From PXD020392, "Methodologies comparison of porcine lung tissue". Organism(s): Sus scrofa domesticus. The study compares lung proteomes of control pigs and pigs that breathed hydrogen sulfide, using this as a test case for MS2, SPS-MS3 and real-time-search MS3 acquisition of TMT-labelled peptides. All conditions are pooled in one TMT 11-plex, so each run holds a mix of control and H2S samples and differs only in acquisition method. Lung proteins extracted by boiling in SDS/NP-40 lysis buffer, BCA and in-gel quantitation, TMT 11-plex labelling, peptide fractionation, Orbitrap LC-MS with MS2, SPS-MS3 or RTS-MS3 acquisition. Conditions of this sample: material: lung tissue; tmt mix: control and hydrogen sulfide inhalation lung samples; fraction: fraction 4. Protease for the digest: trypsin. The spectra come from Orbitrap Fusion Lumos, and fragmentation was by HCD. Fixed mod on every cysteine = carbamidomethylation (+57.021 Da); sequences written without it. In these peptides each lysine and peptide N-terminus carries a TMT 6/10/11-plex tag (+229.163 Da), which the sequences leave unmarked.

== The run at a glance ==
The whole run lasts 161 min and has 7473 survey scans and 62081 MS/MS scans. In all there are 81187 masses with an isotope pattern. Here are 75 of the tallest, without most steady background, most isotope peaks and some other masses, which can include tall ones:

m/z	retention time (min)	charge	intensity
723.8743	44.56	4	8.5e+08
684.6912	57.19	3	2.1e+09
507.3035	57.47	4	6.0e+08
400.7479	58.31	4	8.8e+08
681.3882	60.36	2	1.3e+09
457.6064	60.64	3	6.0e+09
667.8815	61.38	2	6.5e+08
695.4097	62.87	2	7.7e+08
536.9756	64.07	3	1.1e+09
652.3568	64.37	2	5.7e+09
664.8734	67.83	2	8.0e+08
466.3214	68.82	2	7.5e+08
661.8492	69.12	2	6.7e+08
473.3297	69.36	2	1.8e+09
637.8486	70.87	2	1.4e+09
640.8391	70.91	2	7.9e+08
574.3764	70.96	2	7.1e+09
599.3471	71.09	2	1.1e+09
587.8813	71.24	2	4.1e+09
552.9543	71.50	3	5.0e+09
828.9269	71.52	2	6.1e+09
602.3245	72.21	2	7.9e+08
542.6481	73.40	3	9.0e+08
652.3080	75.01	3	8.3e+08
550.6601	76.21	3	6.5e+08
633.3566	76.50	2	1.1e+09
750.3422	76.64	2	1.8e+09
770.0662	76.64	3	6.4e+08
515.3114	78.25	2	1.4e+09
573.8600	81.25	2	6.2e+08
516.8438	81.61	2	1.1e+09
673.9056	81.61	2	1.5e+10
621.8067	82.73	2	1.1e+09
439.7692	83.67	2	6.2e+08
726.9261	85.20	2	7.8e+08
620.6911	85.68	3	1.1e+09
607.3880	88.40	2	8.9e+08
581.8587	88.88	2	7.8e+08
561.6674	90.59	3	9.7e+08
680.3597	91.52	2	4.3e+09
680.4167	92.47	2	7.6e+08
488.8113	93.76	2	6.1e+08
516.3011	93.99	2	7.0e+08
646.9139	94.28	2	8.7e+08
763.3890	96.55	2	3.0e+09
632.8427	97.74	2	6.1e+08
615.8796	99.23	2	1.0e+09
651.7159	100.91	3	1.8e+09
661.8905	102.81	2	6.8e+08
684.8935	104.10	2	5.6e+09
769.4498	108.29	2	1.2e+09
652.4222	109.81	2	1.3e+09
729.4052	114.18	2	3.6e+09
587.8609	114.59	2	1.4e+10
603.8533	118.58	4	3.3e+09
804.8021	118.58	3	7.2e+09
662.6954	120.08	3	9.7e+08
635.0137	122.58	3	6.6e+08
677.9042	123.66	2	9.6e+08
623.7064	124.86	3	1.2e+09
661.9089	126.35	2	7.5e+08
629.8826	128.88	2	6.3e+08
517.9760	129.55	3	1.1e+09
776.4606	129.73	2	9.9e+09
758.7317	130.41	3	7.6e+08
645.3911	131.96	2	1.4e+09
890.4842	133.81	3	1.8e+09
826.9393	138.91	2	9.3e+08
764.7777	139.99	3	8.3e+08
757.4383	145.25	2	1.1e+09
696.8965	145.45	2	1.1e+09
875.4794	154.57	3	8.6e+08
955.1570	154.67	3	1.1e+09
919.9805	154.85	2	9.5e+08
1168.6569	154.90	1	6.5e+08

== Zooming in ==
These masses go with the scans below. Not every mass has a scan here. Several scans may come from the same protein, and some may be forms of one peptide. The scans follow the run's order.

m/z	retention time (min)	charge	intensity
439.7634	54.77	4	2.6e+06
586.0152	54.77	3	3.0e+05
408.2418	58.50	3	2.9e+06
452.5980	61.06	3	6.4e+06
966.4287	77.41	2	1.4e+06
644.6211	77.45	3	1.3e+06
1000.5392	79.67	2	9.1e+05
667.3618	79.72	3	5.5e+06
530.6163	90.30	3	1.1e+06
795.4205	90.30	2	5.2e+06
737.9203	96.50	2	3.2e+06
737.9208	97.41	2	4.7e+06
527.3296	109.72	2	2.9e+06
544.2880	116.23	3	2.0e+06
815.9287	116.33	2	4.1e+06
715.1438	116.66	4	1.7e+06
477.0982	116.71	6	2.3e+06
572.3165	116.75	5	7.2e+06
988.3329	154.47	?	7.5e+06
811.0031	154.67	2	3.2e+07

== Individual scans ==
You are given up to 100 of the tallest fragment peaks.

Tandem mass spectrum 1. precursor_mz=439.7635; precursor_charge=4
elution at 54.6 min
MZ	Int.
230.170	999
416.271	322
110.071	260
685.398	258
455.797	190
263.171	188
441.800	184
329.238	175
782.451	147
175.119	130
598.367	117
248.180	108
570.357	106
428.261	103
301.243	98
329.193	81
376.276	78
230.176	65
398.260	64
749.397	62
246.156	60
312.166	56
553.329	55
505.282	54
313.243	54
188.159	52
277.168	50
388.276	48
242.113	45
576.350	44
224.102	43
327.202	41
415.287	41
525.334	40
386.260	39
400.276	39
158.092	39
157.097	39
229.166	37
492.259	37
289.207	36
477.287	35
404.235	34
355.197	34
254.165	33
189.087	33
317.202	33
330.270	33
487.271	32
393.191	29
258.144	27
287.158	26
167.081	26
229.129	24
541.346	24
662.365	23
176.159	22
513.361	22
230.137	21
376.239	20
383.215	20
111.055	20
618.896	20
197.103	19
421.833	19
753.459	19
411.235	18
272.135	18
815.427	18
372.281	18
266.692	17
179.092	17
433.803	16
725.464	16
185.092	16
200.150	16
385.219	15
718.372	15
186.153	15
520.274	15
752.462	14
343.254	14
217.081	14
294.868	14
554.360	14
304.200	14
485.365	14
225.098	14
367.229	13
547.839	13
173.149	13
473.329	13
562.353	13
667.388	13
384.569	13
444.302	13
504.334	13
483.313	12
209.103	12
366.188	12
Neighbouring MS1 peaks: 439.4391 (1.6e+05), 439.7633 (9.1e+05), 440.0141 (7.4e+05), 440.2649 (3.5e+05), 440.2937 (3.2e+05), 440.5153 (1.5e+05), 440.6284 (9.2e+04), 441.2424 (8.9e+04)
Assignments: 175.119 y1, 246.156 y2, 393.191 y3, 492.259 y4, 662.365 y6, 749.397 y7, 329.238 b1, 416.271 b2, 553.329 b3, 277.168 b3^2+, 455.797 b4^2+, 304.200 b4^3+, 547.839 b6^2+, 576.350 b7^2+, 384.569 b7^3+, 158.092 y1-17, 229.129 y2-17, 329.193 y3-64, 428.261 y4-64, 541.346 y5-64, 598.367 y6-64, 685.398 y7-64, 398.260 b2-18, 782.451 b11-18^2+, 301.243 a1, 388.276 a2, 525.334 a3, 224.102 int(PSG-18), 242.113 int(PSG), 258.144 int(SGL), 355.197 int(PSGL), 110.071 imm(H), 230.170 intact tag
Candidate peptides:
1. VSHKPSGLVM[+15.9949]AR (99%)

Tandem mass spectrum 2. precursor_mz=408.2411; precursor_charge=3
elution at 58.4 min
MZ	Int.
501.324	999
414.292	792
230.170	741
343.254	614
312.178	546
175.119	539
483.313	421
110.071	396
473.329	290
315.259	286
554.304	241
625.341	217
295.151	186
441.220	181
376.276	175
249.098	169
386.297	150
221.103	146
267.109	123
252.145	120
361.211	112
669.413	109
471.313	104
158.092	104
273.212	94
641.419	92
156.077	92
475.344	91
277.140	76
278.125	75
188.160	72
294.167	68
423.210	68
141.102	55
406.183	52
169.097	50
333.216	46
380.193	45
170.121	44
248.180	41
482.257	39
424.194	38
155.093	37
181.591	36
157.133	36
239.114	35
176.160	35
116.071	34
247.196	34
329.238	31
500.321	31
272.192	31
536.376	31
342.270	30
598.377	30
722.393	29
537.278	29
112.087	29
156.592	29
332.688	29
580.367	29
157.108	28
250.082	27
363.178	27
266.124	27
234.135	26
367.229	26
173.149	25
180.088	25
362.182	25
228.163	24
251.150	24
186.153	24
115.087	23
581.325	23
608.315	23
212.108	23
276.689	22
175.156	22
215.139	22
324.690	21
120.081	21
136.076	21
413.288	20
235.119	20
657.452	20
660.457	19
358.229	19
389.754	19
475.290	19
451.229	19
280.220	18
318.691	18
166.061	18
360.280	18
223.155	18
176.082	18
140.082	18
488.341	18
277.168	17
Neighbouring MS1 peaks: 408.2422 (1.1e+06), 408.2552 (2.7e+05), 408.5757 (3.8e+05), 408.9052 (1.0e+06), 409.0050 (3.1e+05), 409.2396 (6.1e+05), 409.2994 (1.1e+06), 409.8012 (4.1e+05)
Assignments: 175.119 y1, 312.178 y2, 156.592 y2^2+, 441.220 y3, 554.304 y4, 625.341 y5, 722.393 y6, 343.254 b1, 414.292 b2, 501.324 b3, 598.377 b4, 669.413 b5, 157.108 y1-18, 158.092 y1-17, 294.167 y2-18, 295.151 y2-17, 423.210 y3-18, 424.194 y3-17, 212.108 y3-18^2+, 537.278 y4-17, 608.315 y5-17, 483.313 b3-18, 580.367 b4-18, 315.259 a1, 386.297 a2, 473.329 a3, 641.419 a5, 141.102 int(PA-28), 169.097 int(PA), 239.114 int(EH-28), 249.098 int(EH-18), 267.109 int(EH), 362.182 int(LEH-18), 380.193 int(LEH), 451.229 int(ALEH), 110.071 imm(H), 112.087 imm(R-17), 230.170 intact tag
Candidate peptides:
1. LASPALEHR (99%)

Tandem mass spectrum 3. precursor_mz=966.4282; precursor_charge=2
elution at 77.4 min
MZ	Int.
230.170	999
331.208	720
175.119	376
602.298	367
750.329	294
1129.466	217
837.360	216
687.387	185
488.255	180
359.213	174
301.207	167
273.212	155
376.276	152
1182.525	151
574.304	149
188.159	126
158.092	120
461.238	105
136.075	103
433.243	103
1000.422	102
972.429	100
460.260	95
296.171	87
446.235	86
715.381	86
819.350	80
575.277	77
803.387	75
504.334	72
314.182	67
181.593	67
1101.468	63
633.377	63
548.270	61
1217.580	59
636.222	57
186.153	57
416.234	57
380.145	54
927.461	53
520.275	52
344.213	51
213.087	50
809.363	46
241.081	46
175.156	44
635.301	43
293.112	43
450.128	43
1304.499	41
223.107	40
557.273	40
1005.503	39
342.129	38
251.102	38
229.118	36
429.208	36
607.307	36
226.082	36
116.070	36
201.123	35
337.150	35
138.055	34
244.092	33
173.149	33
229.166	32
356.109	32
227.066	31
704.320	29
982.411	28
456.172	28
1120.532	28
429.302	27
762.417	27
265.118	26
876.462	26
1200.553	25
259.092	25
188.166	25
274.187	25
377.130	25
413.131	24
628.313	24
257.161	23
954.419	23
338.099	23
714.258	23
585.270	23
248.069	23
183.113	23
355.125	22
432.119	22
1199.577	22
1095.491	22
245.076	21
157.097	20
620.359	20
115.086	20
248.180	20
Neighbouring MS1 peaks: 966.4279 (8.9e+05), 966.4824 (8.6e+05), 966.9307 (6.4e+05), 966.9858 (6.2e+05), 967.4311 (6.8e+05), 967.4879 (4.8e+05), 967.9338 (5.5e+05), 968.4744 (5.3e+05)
Assignments: 175.119 y1, 274.187 y2, 331.208 y3, 446.235 y4, 575.277 y5, 704.320 y6, 803.387 y7, 1095.491 y9, 1182.525 y10, 301.207 b1, 461.238 b2, 548.270 b3, 635.301 b4, 750.329 b5, 837.360 b6, 1000.422 b7, 1129.466 b8, 158.092 y1-17, 257.161 y2-17, 314.182 y3-17, 429.208 y4-17, 557.273 y5-18, 819.350 b6-18, 982.411 b7-18, 273.212 a1, 433.243 a2, 520.275 a3, 607.307 a4, 809.363 a6, 972.429 a7, 1101.468 a8, 157.097 int(GV), 201.123 int(EV-28), 223.107 int(SY-28), 227.066 int(ED-18), 229.118 int(EV), 241.081 int(EE-18), 245.076 int(ED), 248.069 int(CS), 251.102 int(SY), 259.092 int(EE), 265.118 int(YE-28), 293.112 int(YE), 377.130 int(SSDS), 380.145 int(SYE), 450.128 int(CSSD), 136.075 imm(Y), 230.170 intact tag
Candidate peptides:
1. ACSSDSYEVEEDGVR (99%)

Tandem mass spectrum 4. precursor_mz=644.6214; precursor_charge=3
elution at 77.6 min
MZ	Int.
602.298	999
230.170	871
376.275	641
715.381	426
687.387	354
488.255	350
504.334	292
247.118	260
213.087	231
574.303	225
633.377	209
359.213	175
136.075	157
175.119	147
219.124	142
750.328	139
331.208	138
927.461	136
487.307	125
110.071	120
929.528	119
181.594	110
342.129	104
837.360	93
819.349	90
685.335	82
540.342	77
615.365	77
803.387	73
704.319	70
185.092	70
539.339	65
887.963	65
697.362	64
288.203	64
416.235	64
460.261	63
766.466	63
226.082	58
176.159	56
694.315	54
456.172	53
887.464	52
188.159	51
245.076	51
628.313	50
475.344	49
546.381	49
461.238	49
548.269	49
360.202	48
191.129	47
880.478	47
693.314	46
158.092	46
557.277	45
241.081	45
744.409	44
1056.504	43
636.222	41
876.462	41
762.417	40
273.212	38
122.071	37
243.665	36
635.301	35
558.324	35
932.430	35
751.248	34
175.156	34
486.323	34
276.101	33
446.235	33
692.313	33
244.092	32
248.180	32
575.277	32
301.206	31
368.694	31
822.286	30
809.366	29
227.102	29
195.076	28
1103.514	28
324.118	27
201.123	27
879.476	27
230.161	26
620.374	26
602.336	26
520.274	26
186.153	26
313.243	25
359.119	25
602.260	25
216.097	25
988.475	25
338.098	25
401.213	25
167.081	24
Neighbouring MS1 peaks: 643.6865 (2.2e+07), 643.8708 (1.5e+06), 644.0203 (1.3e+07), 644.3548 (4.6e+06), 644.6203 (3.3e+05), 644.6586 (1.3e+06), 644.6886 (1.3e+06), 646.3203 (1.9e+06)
The same neutral mass as scan 3, at another charge and at about the same time. Recurring here: scan 3's b5, b6, y1, y3, y4, y5, y6 and y7.
Assignments: 175.119 y1, 331.208 y3, 446.235 y4, 575.277 y5, 704.319 y6, 803.387 y7, 932.430 y8, 301.206 b1, 461.238 b2, 548.269 b3, 635.301 b4, 750.328 b5, 837.360 b6, 158.092 y1-17, 819.349 b6-18, 273.212 a1, 520.274 a3, 809.366 a6, 136.075 imm(Y), 230.170 intact tag
Candidate peptides:
1. ACSSDSYEVEEDGVR (90%)
Looks chimeric with: EENLPDENEEQK [z=3] - 376.275 y1, 488.255 b2, 504.334 y2, 602.298 b3, 633.377 y3, 715.381 b4, 762.417 y4, 876.462 y5, 927.461 b6, 1056.504 b7

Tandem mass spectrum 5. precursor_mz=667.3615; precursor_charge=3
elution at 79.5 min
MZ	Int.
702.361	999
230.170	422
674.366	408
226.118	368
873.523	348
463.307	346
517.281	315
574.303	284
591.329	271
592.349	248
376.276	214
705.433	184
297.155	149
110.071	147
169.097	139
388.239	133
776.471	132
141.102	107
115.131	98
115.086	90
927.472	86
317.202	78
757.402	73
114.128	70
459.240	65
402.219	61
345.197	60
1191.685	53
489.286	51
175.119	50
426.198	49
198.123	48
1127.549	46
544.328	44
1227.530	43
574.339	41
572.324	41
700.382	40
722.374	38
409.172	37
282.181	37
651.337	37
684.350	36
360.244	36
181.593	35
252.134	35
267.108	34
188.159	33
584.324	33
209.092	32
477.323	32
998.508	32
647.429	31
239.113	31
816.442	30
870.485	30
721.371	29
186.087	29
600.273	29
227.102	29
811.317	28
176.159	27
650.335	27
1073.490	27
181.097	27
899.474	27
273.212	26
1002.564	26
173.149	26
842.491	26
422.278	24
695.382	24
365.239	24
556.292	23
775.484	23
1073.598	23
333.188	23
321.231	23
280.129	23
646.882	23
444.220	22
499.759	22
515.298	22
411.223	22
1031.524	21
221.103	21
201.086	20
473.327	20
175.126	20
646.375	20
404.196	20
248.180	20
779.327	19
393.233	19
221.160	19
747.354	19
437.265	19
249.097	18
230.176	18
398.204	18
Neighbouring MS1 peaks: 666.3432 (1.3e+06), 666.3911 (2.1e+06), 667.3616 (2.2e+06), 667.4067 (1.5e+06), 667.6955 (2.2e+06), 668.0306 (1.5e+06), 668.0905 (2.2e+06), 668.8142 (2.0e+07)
Assignments: 376.276 y1, 463.307 y2, 592.349 y3, 705.433 y4, 776.471 y5, 873.523 y6, 437.265 y6^2+, 1002.564 y7, 1073.598 y8, 317.202 b1, 388.239 b2, 517.281 b3, 574.303 b4, 702.361 b5, 927.472 b7, 998.508 b8, 1127.549 b9, 574.339 y3-18, 556.292 b4-18, 684.350 b5-18, 360.244 a2, 489.286 a3, 674.366 a5, 899.474 a7, 141.102 int(PA-28), 169.097 int(PA), 186.087 int(GQ), 198.123 int(QP-28), 201.086 int(AE), 209.092 int(EP-18), 226.118 int(QP), 227.102 int(EP), 282.181 int(PAL), 297.155 int(PQA), 411.223 int(EPAL), 426.198 int(PQAE), 230.170 intact tag
Candidate peptides:
1. SAEGQPQAEPALESK (99%)

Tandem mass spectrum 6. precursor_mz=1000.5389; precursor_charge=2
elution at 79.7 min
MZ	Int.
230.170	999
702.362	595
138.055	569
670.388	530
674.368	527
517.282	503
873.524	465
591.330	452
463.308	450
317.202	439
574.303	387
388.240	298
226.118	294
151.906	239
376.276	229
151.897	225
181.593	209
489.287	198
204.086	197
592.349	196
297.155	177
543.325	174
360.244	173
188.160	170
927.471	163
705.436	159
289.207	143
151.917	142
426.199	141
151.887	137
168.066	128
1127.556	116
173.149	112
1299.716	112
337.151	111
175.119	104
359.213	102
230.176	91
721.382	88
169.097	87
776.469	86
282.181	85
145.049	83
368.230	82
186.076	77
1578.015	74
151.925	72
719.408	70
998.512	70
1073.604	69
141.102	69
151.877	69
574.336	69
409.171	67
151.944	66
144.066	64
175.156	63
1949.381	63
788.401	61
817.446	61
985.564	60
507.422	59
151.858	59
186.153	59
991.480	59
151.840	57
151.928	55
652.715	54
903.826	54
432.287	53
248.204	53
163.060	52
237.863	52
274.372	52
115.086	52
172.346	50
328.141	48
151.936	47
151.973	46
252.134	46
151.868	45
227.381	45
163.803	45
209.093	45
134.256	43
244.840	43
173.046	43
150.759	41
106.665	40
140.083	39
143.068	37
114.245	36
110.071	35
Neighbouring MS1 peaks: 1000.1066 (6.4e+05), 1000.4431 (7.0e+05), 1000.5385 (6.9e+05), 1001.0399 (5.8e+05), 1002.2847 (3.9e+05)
Same neutral mass as scan 5, at another charge and at about the same time. The peaks in common include scan 5's b9, y1, y2, y3, y4, y5, y6 and y8.
Assignments: 376.276 y1, 463.308 y2, 592.349 y3, 705.436 y4, 776.469 y5, 873.524 y6, 1073.604 y8, 317.202 b1, 388.240 b2, 517.282 b3, 574.303 b4, 702.362 b5, 927.471 b7, 998.512 b8, 1127.556 b9, 574.336 y3-18, 289.207 a1, 360.244 a2, 489.287 a3, 674.368 a5, 282.181 int(PAL), 297.155 int(PQA), 426.199 int(PQAE), 230.170 intact tag
Candidate peptides:
1. SAEGQPQAEPALESK (99%)

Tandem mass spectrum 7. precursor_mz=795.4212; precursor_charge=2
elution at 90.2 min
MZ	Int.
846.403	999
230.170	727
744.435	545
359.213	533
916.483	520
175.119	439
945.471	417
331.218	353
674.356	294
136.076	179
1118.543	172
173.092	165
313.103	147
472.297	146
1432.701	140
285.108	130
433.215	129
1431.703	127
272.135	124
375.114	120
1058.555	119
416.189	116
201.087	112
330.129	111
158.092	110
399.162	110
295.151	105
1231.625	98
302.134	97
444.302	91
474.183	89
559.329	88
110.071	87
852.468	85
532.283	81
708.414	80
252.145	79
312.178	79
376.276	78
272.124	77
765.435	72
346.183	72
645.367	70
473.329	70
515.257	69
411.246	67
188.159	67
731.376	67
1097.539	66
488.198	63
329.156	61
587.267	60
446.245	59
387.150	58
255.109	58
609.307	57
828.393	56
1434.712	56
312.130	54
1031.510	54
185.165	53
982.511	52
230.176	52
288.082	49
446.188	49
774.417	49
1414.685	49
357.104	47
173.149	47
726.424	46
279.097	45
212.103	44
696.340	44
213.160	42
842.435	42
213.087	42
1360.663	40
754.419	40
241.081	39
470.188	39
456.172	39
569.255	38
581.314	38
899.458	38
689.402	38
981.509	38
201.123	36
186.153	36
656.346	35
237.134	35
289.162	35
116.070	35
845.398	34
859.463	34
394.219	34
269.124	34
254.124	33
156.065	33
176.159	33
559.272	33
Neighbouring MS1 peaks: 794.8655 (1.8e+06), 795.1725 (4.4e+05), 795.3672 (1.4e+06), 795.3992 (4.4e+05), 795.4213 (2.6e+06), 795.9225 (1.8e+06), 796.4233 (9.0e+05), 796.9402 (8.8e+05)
Assignments: 175.119 y1, 289.162 y2, 346.183 y3, 433.215 y4, 532.283 y5, 645.367 y6, 744.435 y7, 859.463 y8, 916.483 y9, 1031.510 y10, 1118.543 y11, 1231.625 y12, 359.213 b1, 472.297 b2, 559.329 b3, 674.356 b4, 731.376 b5, 846.403 b6, 945.471 b7, 1058.555 b8, 158.092 y1-17, 272.135 y2-17, 329.156 y3-17, 416.189 y4-17, 515.257 y5-17, 726.424 y7-18, 842.435 y8-17, 899.458 y9-17, 656.346 b4-18, 828.393 b6-18, 331.218 a1, 444.302 a2, 185.165 int(VI-28), 201.123 int(IS), 213.160 int(VI), 272.124 int(GDV), 288.082 int(DGD), 375.114 int(SDGD), 387.150 int(DGDV), 230.170 intact tag
Candidate peptides:
1. EISDGDVIVSGNR (99%)

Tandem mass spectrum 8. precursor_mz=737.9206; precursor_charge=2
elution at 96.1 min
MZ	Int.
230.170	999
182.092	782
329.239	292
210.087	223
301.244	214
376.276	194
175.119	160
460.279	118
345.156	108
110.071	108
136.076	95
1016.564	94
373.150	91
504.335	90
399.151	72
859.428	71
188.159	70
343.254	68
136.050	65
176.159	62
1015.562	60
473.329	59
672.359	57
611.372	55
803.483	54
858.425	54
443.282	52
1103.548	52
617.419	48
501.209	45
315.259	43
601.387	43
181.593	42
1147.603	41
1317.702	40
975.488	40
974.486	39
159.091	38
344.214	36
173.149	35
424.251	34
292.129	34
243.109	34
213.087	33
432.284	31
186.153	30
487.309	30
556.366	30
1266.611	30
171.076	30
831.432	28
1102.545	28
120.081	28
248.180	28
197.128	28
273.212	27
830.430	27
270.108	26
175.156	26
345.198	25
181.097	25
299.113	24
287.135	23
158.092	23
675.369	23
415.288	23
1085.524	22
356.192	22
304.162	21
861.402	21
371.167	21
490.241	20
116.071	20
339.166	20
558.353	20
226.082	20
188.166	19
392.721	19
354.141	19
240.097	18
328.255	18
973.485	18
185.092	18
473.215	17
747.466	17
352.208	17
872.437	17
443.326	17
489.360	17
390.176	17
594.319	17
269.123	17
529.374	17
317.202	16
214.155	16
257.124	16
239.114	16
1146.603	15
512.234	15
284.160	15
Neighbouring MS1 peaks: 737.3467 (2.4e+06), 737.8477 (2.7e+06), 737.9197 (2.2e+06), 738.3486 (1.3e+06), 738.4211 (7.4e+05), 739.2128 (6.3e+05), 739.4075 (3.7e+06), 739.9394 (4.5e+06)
Assignments: 376.276 y1, 504.335 y2, 617.419 y3, 803.483 y5, 1015.562 y7, 1146.603 y8, 329.239 b1, 460.279 b2, 672.359 b4, 858.425 b6, 487.309 y2-17, 301.244 a1, 432.284 a2, 830.430 a6, 270.108 int(PN[+0.9840]G), 399.151 int(PN[+0.9840]GE), 512.234 int(PN[+0.9840]GEI), 230.170 intact tag, 831.432 a6 isotope
Candidate peptides:
1. VMPN[+0.9840]GEIQK (98%)

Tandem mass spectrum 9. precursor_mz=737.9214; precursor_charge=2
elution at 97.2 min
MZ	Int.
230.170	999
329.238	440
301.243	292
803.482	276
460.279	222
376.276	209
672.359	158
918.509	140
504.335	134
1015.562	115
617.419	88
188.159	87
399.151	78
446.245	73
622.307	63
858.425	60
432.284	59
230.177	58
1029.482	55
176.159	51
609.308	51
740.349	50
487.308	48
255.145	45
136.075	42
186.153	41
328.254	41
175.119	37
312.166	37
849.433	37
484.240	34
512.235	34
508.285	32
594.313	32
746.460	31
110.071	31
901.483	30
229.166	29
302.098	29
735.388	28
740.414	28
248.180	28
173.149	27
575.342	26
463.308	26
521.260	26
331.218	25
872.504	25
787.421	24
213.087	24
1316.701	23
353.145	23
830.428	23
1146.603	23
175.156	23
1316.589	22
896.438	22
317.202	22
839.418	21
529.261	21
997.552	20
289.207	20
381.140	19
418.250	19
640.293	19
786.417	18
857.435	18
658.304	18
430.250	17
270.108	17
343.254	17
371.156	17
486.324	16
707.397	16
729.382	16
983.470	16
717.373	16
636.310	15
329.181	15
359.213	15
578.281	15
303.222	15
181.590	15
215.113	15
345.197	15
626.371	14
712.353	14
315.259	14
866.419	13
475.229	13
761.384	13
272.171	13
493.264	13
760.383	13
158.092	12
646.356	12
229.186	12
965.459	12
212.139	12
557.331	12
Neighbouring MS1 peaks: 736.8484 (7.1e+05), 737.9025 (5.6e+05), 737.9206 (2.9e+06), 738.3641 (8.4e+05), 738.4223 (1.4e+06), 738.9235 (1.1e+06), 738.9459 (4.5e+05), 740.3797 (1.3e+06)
The same precursor as scan 8. Shared peaks include scan 8's b4, b6, y1, y2, y3, y5, y7 and y8.
Assignments: 376.276 y1, 504.335 y2, 617.419 y3, 746.460 y4, 803.482 y5, 918.509 y6, 1015.562 y7, 508.285 y7^2+, 1146.603 y8, 329.238 b1, 460.279 b2, 557.331 b3, 672.359 b4, 729.382 b5, 858.425 b6, 486.324 y2-18, 487.308 y2-17, 901.483 y6-17, 997.552 y7-18, 712.353 b5-17, 301.243 a1, 432.284 a2, 830.428 a6, 213.087 int(PN[+0.9840]), 270.108 int(PN[+0.9840]G), 302.098 int(N[+0.9840]GE), 399.151 int(PN[+0.9840]GE), 512.235 int(PN[+0.9840]GEI), 640.293 int(PN[+0.9840]GEIQ), 230.170 intact tag
Candidate peptides:
1. VMPN[+0.9840]GEIQK (99%)

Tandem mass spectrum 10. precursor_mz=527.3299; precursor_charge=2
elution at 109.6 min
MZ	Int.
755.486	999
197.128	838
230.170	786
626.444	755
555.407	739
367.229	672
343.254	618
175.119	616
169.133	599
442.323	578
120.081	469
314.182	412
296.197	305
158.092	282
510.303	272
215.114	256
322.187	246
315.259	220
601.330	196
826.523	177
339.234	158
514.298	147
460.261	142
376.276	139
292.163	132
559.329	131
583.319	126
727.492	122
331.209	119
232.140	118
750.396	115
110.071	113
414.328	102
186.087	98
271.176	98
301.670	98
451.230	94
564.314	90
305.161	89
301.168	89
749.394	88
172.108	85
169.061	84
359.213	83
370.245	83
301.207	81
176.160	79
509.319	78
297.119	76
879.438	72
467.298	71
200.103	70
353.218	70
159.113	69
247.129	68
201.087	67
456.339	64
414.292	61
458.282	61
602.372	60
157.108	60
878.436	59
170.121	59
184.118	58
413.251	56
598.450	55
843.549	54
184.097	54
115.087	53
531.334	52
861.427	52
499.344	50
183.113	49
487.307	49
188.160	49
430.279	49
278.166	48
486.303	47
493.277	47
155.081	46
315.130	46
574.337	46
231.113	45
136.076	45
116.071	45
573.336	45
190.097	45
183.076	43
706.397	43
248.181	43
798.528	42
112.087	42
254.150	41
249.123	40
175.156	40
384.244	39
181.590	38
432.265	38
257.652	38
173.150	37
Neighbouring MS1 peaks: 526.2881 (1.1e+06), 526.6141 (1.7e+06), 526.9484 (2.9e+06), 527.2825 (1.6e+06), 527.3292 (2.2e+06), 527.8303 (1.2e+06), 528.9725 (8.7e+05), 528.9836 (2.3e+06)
Assignments: no assignments
Candidate peptides: no reliable match
Some peaks fit a peptide that may have been co-isolated: HFSVEGQLEFR [z=3] - 175.119 y1, 322.187 y2, 451.230 y3, 514.298 b2, 564.314 y4, 601.330 b3, 749.394 y6, 878.436 y7

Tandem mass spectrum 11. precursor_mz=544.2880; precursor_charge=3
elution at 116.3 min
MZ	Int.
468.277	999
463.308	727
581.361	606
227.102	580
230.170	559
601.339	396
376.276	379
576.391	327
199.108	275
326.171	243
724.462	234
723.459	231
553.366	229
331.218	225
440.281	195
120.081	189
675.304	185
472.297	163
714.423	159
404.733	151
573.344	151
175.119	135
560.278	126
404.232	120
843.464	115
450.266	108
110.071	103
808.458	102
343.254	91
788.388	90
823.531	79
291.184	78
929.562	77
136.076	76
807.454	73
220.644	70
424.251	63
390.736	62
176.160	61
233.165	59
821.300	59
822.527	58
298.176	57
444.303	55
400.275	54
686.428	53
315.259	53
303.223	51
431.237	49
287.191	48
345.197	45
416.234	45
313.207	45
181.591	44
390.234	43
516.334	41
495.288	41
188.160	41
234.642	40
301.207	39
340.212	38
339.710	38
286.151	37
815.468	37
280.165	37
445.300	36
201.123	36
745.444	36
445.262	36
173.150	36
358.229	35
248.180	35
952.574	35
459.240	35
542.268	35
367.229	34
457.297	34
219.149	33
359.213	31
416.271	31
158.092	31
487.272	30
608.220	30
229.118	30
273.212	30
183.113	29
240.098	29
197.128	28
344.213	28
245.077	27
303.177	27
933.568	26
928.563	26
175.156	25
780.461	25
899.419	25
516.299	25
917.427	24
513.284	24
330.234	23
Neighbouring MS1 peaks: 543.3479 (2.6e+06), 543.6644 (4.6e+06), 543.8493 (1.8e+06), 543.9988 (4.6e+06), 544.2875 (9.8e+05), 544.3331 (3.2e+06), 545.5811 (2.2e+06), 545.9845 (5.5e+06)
Assignments: 175.119 y1, 303.177 y2, 431.237 y3, 560.278 y4, 675.304 y5, 788.388 y6, 917.427 y7, 343.254 b1, 472.297 b2, 601.339 b3, 714.423 b4, 843.464 b5, 158.092 y1-17, 286.151 y2-17, 542.268 y4-18, 899.419 y7-18, 315.259 a1, 444.303 a2, 573.344 a3, 686.428 a4, 815.468 a5, 230.170 intact tag
Candidate peptides:
1. LEELELDEQQR (99%)
Looks chimeric with: THIPEVFLSK [z=3] - 376.276 y1, 463.308 y2, 468.277 b2, 576.391 y3, 581.361 b3, 723.459 y4, 807.454 b5, 822.527 y5

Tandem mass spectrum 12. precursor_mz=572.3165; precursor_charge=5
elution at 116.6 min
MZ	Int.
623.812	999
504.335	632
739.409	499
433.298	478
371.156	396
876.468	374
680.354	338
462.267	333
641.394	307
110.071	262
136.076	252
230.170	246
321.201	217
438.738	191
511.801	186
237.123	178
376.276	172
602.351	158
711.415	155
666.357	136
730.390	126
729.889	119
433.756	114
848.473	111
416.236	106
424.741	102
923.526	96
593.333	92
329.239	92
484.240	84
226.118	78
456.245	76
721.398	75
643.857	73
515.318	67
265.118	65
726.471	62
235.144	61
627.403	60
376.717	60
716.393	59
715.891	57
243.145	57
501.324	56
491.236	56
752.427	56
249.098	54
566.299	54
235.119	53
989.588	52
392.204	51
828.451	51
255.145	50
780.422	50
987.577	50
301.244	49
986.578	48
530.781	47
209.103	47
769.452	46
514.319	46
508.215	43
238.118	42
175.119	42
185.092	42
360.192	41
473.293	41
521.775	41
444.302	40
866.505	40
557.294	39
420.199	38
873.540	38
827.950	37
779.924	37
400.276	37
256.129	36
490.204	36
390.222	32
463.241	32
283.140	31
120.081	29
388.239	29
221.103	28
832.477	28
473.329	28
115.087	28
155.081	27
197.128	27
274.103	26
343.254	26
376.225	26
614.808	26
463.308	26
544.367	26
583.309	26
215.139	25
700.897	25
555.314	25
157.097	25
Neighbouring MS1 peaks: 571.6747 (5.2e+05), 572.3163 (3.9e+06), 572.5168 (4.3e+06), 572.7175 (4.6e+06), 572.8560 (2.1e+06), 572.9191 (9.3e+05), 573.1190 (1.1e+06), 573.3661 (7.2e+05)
Assignments: 376.276 y1, 433.298 y2, 504.335 y3, 641.394 y4, 321.201 y4^2+, 769.452 y5, 866.505 y6, 433.756 y6^2+, 923.526 y7, 462.267 y7^2+, 511.801 y8^2+, 593.333 y9^2+, 643.857 y10^2+, 329.239 b1, 515.318 b2, 602.351 b3, 739.409 b4, 876.468 b5, 438.738 b5^2+, 530.781 b7^2+, 566.299 b8^2+, 623.812 b9^2+, 680.354 b10^2+, 729.889 b11^2+, 752.427 y5-17, 376.717 y5-17^2+, 721.398 b4-18, 521.775 b7-18^2+, 557.294 b8-18^2+, 614.808 b9-18^2+, 827.950 b13-18^2+, 301.244 a1, 711.415 a4, 848.473 a5, 155.081 int(GP), 157.097 int(VG), 185.092 int(PS), 197.128 int(LT-18), 209.103 int(HA), 215.139 int(LT), 226.118 int(PQ), 235.119 int(HP), 237.123 int(TY-28), 238.118 int(PSA-18), 256.129 int(PSA), 265.118 int(TY), 274.103 int(SAD), 283.140 int(GPQ), 371.156 int(PSAD), 420.199 int(GPQH), 484.240 int(PSADL), 491.236 int(PQHAG), 583.309 int(PSADLV), 110.071 imm(H), 136.076 imm(Y), 230.170 intact tag, 730.390 b11^2+ isotope, 828.451 b13-18^2+ isotope
Candidate peptides:
1. VWSHHPSADLVLTYVGPQHAGK (99%)

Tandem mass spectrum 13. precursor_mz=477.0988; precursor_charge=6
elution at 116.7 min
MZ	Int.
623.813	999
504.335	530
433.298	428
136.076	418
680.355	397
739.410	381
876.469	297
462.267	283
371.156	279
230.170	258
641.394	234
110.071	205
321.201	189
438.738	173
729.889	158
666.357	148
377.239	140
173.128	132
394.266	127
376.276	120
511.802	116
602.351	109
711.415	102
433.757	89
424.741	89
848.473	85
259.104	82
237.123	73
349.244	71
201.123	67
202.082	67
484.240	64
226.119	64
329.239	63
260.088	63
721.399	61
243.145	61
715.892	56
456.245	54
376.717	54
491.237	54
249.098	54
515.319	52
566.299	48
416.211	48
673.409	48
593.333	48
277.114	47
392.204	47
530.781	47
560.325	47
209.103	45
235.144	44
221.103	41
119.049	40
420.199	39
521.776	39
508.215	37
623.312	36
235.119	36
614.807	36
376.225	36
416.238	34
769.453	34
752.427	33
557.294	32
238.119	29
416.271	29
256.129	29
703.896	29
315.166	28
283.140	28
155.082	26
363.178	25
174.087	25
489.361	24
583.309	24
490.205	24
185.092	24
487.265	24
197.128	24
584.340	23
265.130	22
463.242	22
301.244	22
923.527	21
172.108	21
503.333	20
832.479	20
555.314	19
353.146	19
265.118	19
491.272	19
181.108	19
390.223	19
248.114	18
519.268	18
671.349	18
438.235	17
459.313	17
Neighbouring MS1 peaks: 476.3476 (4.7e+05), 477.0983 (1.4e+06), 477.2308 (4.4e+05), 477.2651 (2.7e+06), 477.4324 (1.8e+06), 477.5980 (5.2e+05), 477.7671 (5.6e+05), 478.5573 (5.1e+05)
The same neutral mass as scan 12, at another charge and at about the same time. Shared peaks include that scan's y4, y4^2+, y5, y6^2+, y7, y7^2+, y8^2+ and y9^2+.
Assignments: 376.276 y1, 433.298 y2, 504.335 y3, 641.394 y4, 321.201 y4^2+, 769.453 y5, 433.757 y6^2+, 923.527 y7, 462.267 y7^2+, 511.802 y8^2+, 593.333 y9^2+, 329.239 b1, 515.319 b2, 602.351 b3, 739.410 b4, 876.469 b5, 438.738 b5^2+, 487.265 b6^2+, 530.781 b7^2+, 566.299 b8^2+, 623.813 b9^2+, 416.211 b9^3+, 680.355 b10^2+, 729.889 b11^2+, 416.271 y2-17, 752.427 y5-17, 376.717 y5-17^2+, 584.340 b3-18, 721.399 b4-18, 521.776 b7-18^2+, 557.294 b8-18^2+, 614.807 b9-18^2+, 671.349 b10-18^2+, 301.244 a1, 711.415 a4, 848.473 a5, 155.082 int(GP), 181.108 int(HA-28), 185.092 int(PS), 209.103 int(HA), 226.119 int(PQ), 235.119 int(HP), 237.123 int(TY-28), 238.119 int(PSA-18), 256.129 int(PSA), 265.118 int(TY), 283.140 int(GPQ), 363.178 int(PQH), 371.156 int(PSAD), 420.199 int(GPQH), 484.240 int(PSADL), 491.237 int(PQHAG), 583.309 int(PSADLV), 110.071 imm(H), 136.076 imm(Y), 230.170 intact tag
Candidate peptides:
1. VWSHHPSADLVLTYVGPQHAGK (99%)

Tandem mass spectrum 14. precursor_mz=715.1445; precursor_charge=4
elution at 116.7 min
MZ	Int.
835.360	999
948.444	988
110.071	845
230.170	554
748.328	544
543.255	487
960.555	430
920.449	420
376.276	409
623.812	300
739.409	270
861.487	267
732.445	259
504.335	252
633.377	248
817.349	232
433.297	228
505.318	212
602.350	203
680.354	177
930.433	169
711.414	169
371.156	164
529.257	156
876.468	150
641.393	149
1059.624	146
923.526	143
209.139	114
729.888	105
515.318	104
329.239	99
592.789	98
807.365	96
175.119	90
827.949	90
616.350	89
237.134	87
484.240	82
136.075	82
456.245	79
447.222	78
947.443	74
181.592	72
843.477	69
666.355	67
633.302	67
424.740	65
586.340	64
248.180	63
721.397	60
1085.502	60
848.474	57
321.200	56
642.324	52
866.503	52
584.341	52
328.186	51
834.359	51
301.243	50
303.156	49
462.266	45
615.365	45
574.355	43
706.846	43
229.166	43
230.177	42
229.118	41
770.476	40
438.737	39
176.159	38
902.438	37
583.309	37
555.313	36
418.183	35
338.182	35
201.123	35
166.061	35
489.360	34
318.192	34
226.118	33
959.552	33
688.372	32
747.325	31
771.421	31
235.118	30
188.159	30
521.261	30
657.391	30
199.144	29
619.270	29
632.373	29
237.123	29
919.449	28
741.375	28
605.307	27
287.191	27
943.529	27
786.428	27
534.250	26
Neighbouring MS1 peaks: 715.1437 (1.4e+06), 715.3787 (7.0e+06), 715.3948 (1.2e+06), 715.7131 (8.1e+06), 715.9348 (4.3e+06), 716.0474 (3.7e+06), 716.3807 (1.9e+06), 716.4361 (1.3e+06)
Same neutral mass as scan 13, in a different charge state and at about the same time. Shared peaks include that scan's b11^2+, y1, y2, y3, y4, y4^2+, y7 and y7^2+.
Assignments: 376.276 y1, 433.297 y2, 504.335 y3, 641.393 y4, 321.200 y4^2+, 866.503 y6, 923.526 y7, 462.266 y7^2+, 329.239 b1, 515.318 b2, 602.350 b3, 739.409 b4, 876.468 b5, 438.737 b5^2+, 623.812 b9^2+, 680.354 b10^2+, 729.888 b11^2+, 786.428 b12^2+, 584.341 b3-18, 721.397 b4-18, 827.949 b13-18^2+, 301.243 a1, 574.355 a3, 711.414 a4, 848.474 a5, 328.186 int(DLV), 371.156 int(PSAD), 484.240 int(PSADL), 583.309 int(PSADLV), 110.071 imm(H), 136.075 imm(Y), 230.170 intact tag
Candidate peptides:
1. VWSHHPSADLVLTYVGPQHAGK (99%)
Looks chimeric with: GCWDSIHVVEVQEK [z=3] - 447.222 b2, 505.318 y2, 633.302 b3, 633.377 y3, 732.445 y4, 748.328 b4, 835.360 b5, 861.487 y5, 948.444 b6, 960.555 y6, 1059.624 y7, 1085.502 b7

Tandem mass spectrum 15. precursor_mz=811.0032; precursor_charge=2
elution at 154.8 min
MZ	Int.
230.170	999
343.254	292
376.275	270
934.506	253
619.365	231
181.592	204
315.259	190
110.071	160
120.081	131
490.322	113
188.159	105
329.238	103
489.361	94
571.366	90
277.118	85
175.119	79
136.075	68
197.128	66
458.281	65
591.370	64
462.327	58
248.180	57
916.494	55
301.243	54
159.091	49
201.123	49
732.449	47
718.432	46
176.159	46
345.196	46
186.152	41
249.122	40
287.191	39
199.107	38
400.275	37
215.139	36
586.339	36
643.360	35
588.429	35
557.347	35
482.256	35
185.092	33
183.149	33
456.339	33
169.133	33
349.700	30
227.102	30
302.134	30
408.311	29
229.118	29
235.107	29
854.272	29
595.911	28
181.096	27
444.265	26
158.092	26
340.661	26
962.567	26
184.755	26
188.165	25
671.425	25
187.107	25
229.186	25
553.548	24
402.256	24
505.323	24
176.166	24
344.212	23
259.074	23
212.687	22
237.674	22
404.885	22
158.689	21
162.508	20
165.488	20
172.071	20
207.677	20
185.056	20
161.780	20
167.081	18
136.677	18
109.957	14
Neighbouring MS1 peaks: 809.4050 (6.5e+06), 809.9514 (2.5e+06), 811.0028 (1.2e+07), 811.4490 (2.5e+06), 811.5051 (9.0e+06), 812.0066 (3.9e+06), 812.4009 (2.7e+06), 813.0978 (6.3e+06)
Assignments: 376.275 y1, 489.361 y2, 588.429 y3, 343.254 b1, 490.322 b2, 619.365 b3, 732.449 b4, 934.506 b6, 916.494 b6-18, 315.259 a1, 462.327 a2, 591.370 a3, 302.134 int(SDV), 120.081 imm(F), 230.170 intact tag
Candidate peptides:
1. LFEISDVVIK (99%)

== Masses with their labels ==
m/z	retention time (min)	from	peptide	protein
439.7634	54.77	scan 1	VSHKPSGLVM[+15.9949]AR	Dual specificity mitogen-activated protein kinase kinase 1 (A0A8D1H8V1)
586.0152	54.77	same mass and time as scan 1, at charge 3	VSHKPSGLVM[+15.9949]AR	Dual specificity mitogen-activated protein kinase kinase 1 (A0A8D1H8V1)
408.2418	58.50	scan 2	LASPALEHR	Alpha-1-B glycoprotein (A0A8D1N1G2)
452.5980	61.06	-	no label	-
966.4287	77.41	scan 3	ACSSDSYEVEEDGVR	EGFR
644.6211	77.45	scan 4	ACSSDSYEVEEDGVR	EGFR
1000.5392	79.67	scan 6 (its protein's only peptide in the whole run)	SAEGQPQAEPALESK	CAVIN3 (rests on one peptide)
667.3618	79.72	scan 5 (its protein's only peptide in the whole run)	SAEGQPQAEPALESK	CAVIN3 (rests on one peptide)
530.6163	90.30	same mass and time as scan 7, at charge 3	EISDGDVIVSGNR	EGFR
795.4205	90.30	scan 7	EISDGDVIVSGNR	EGFR
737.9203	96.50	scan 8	VMPN[+0.9840]GEIQK	FARSB
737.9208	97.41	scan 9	VMPN[+0.9840]GEIQK	FARSB
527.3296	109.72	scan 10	no label	-
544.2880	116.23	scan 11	LEELELDEQQR	Dual specificity mitogen-activated protein kinase kinase 1 (A0A8D1H8V1)
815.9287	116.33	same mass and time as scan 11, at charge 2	LEELELDEQQR	Dual specificity mitogen-activated protein kinase kinase 1 (A0A8D1H8V1)
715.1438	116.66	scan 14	VWSHHPSADLVLTYVGPQHAGK	Alpha-1-B glycoprotein (A0A8D1N1G2)
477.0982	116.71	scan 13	VWSHHPSADLVLTYVGPQHAGK	Alpha-1-B glycoprotein (A0A8D1N1G2)
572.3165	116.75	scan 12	VWSHHPSADLVLTYVGPQHAGK	Alpha-1-B glycoprotein (A0A8D1N1G2)
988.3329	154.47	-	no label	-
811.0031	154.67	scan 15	LFEISDVVIK	FARSB

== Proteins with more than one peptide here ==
- Scans 1 and 11: 2 peptides of Dual specificity mitogen-activated protein kinase kinase 1 (A0A8D1H8V1). These scans cover residues 37-47 and 85-96 of its 393 residues.
- Scans 2, 12, 13 and 14: 2 peptides of Alpha-1-B glycoprotein (A0A8D1N1G2). These scans cover residues 72-80 and 465-486 of its 511 residues.
- Scans 3, 4 and 7: 2 peptides of Receptor protein-tyrosine kinase (EGFR, A0A5G2QBP1). These scans cover residues 367-381 and 512-524 of its 1265 residues.
- Scans 8, 9 and 15: 2 peptides of Phenylalanine--tRNA ligase beta subunit (FARSB, A0A8D0RCC4). These scans cover residues 99-107 and 474-483 of its 617 residues.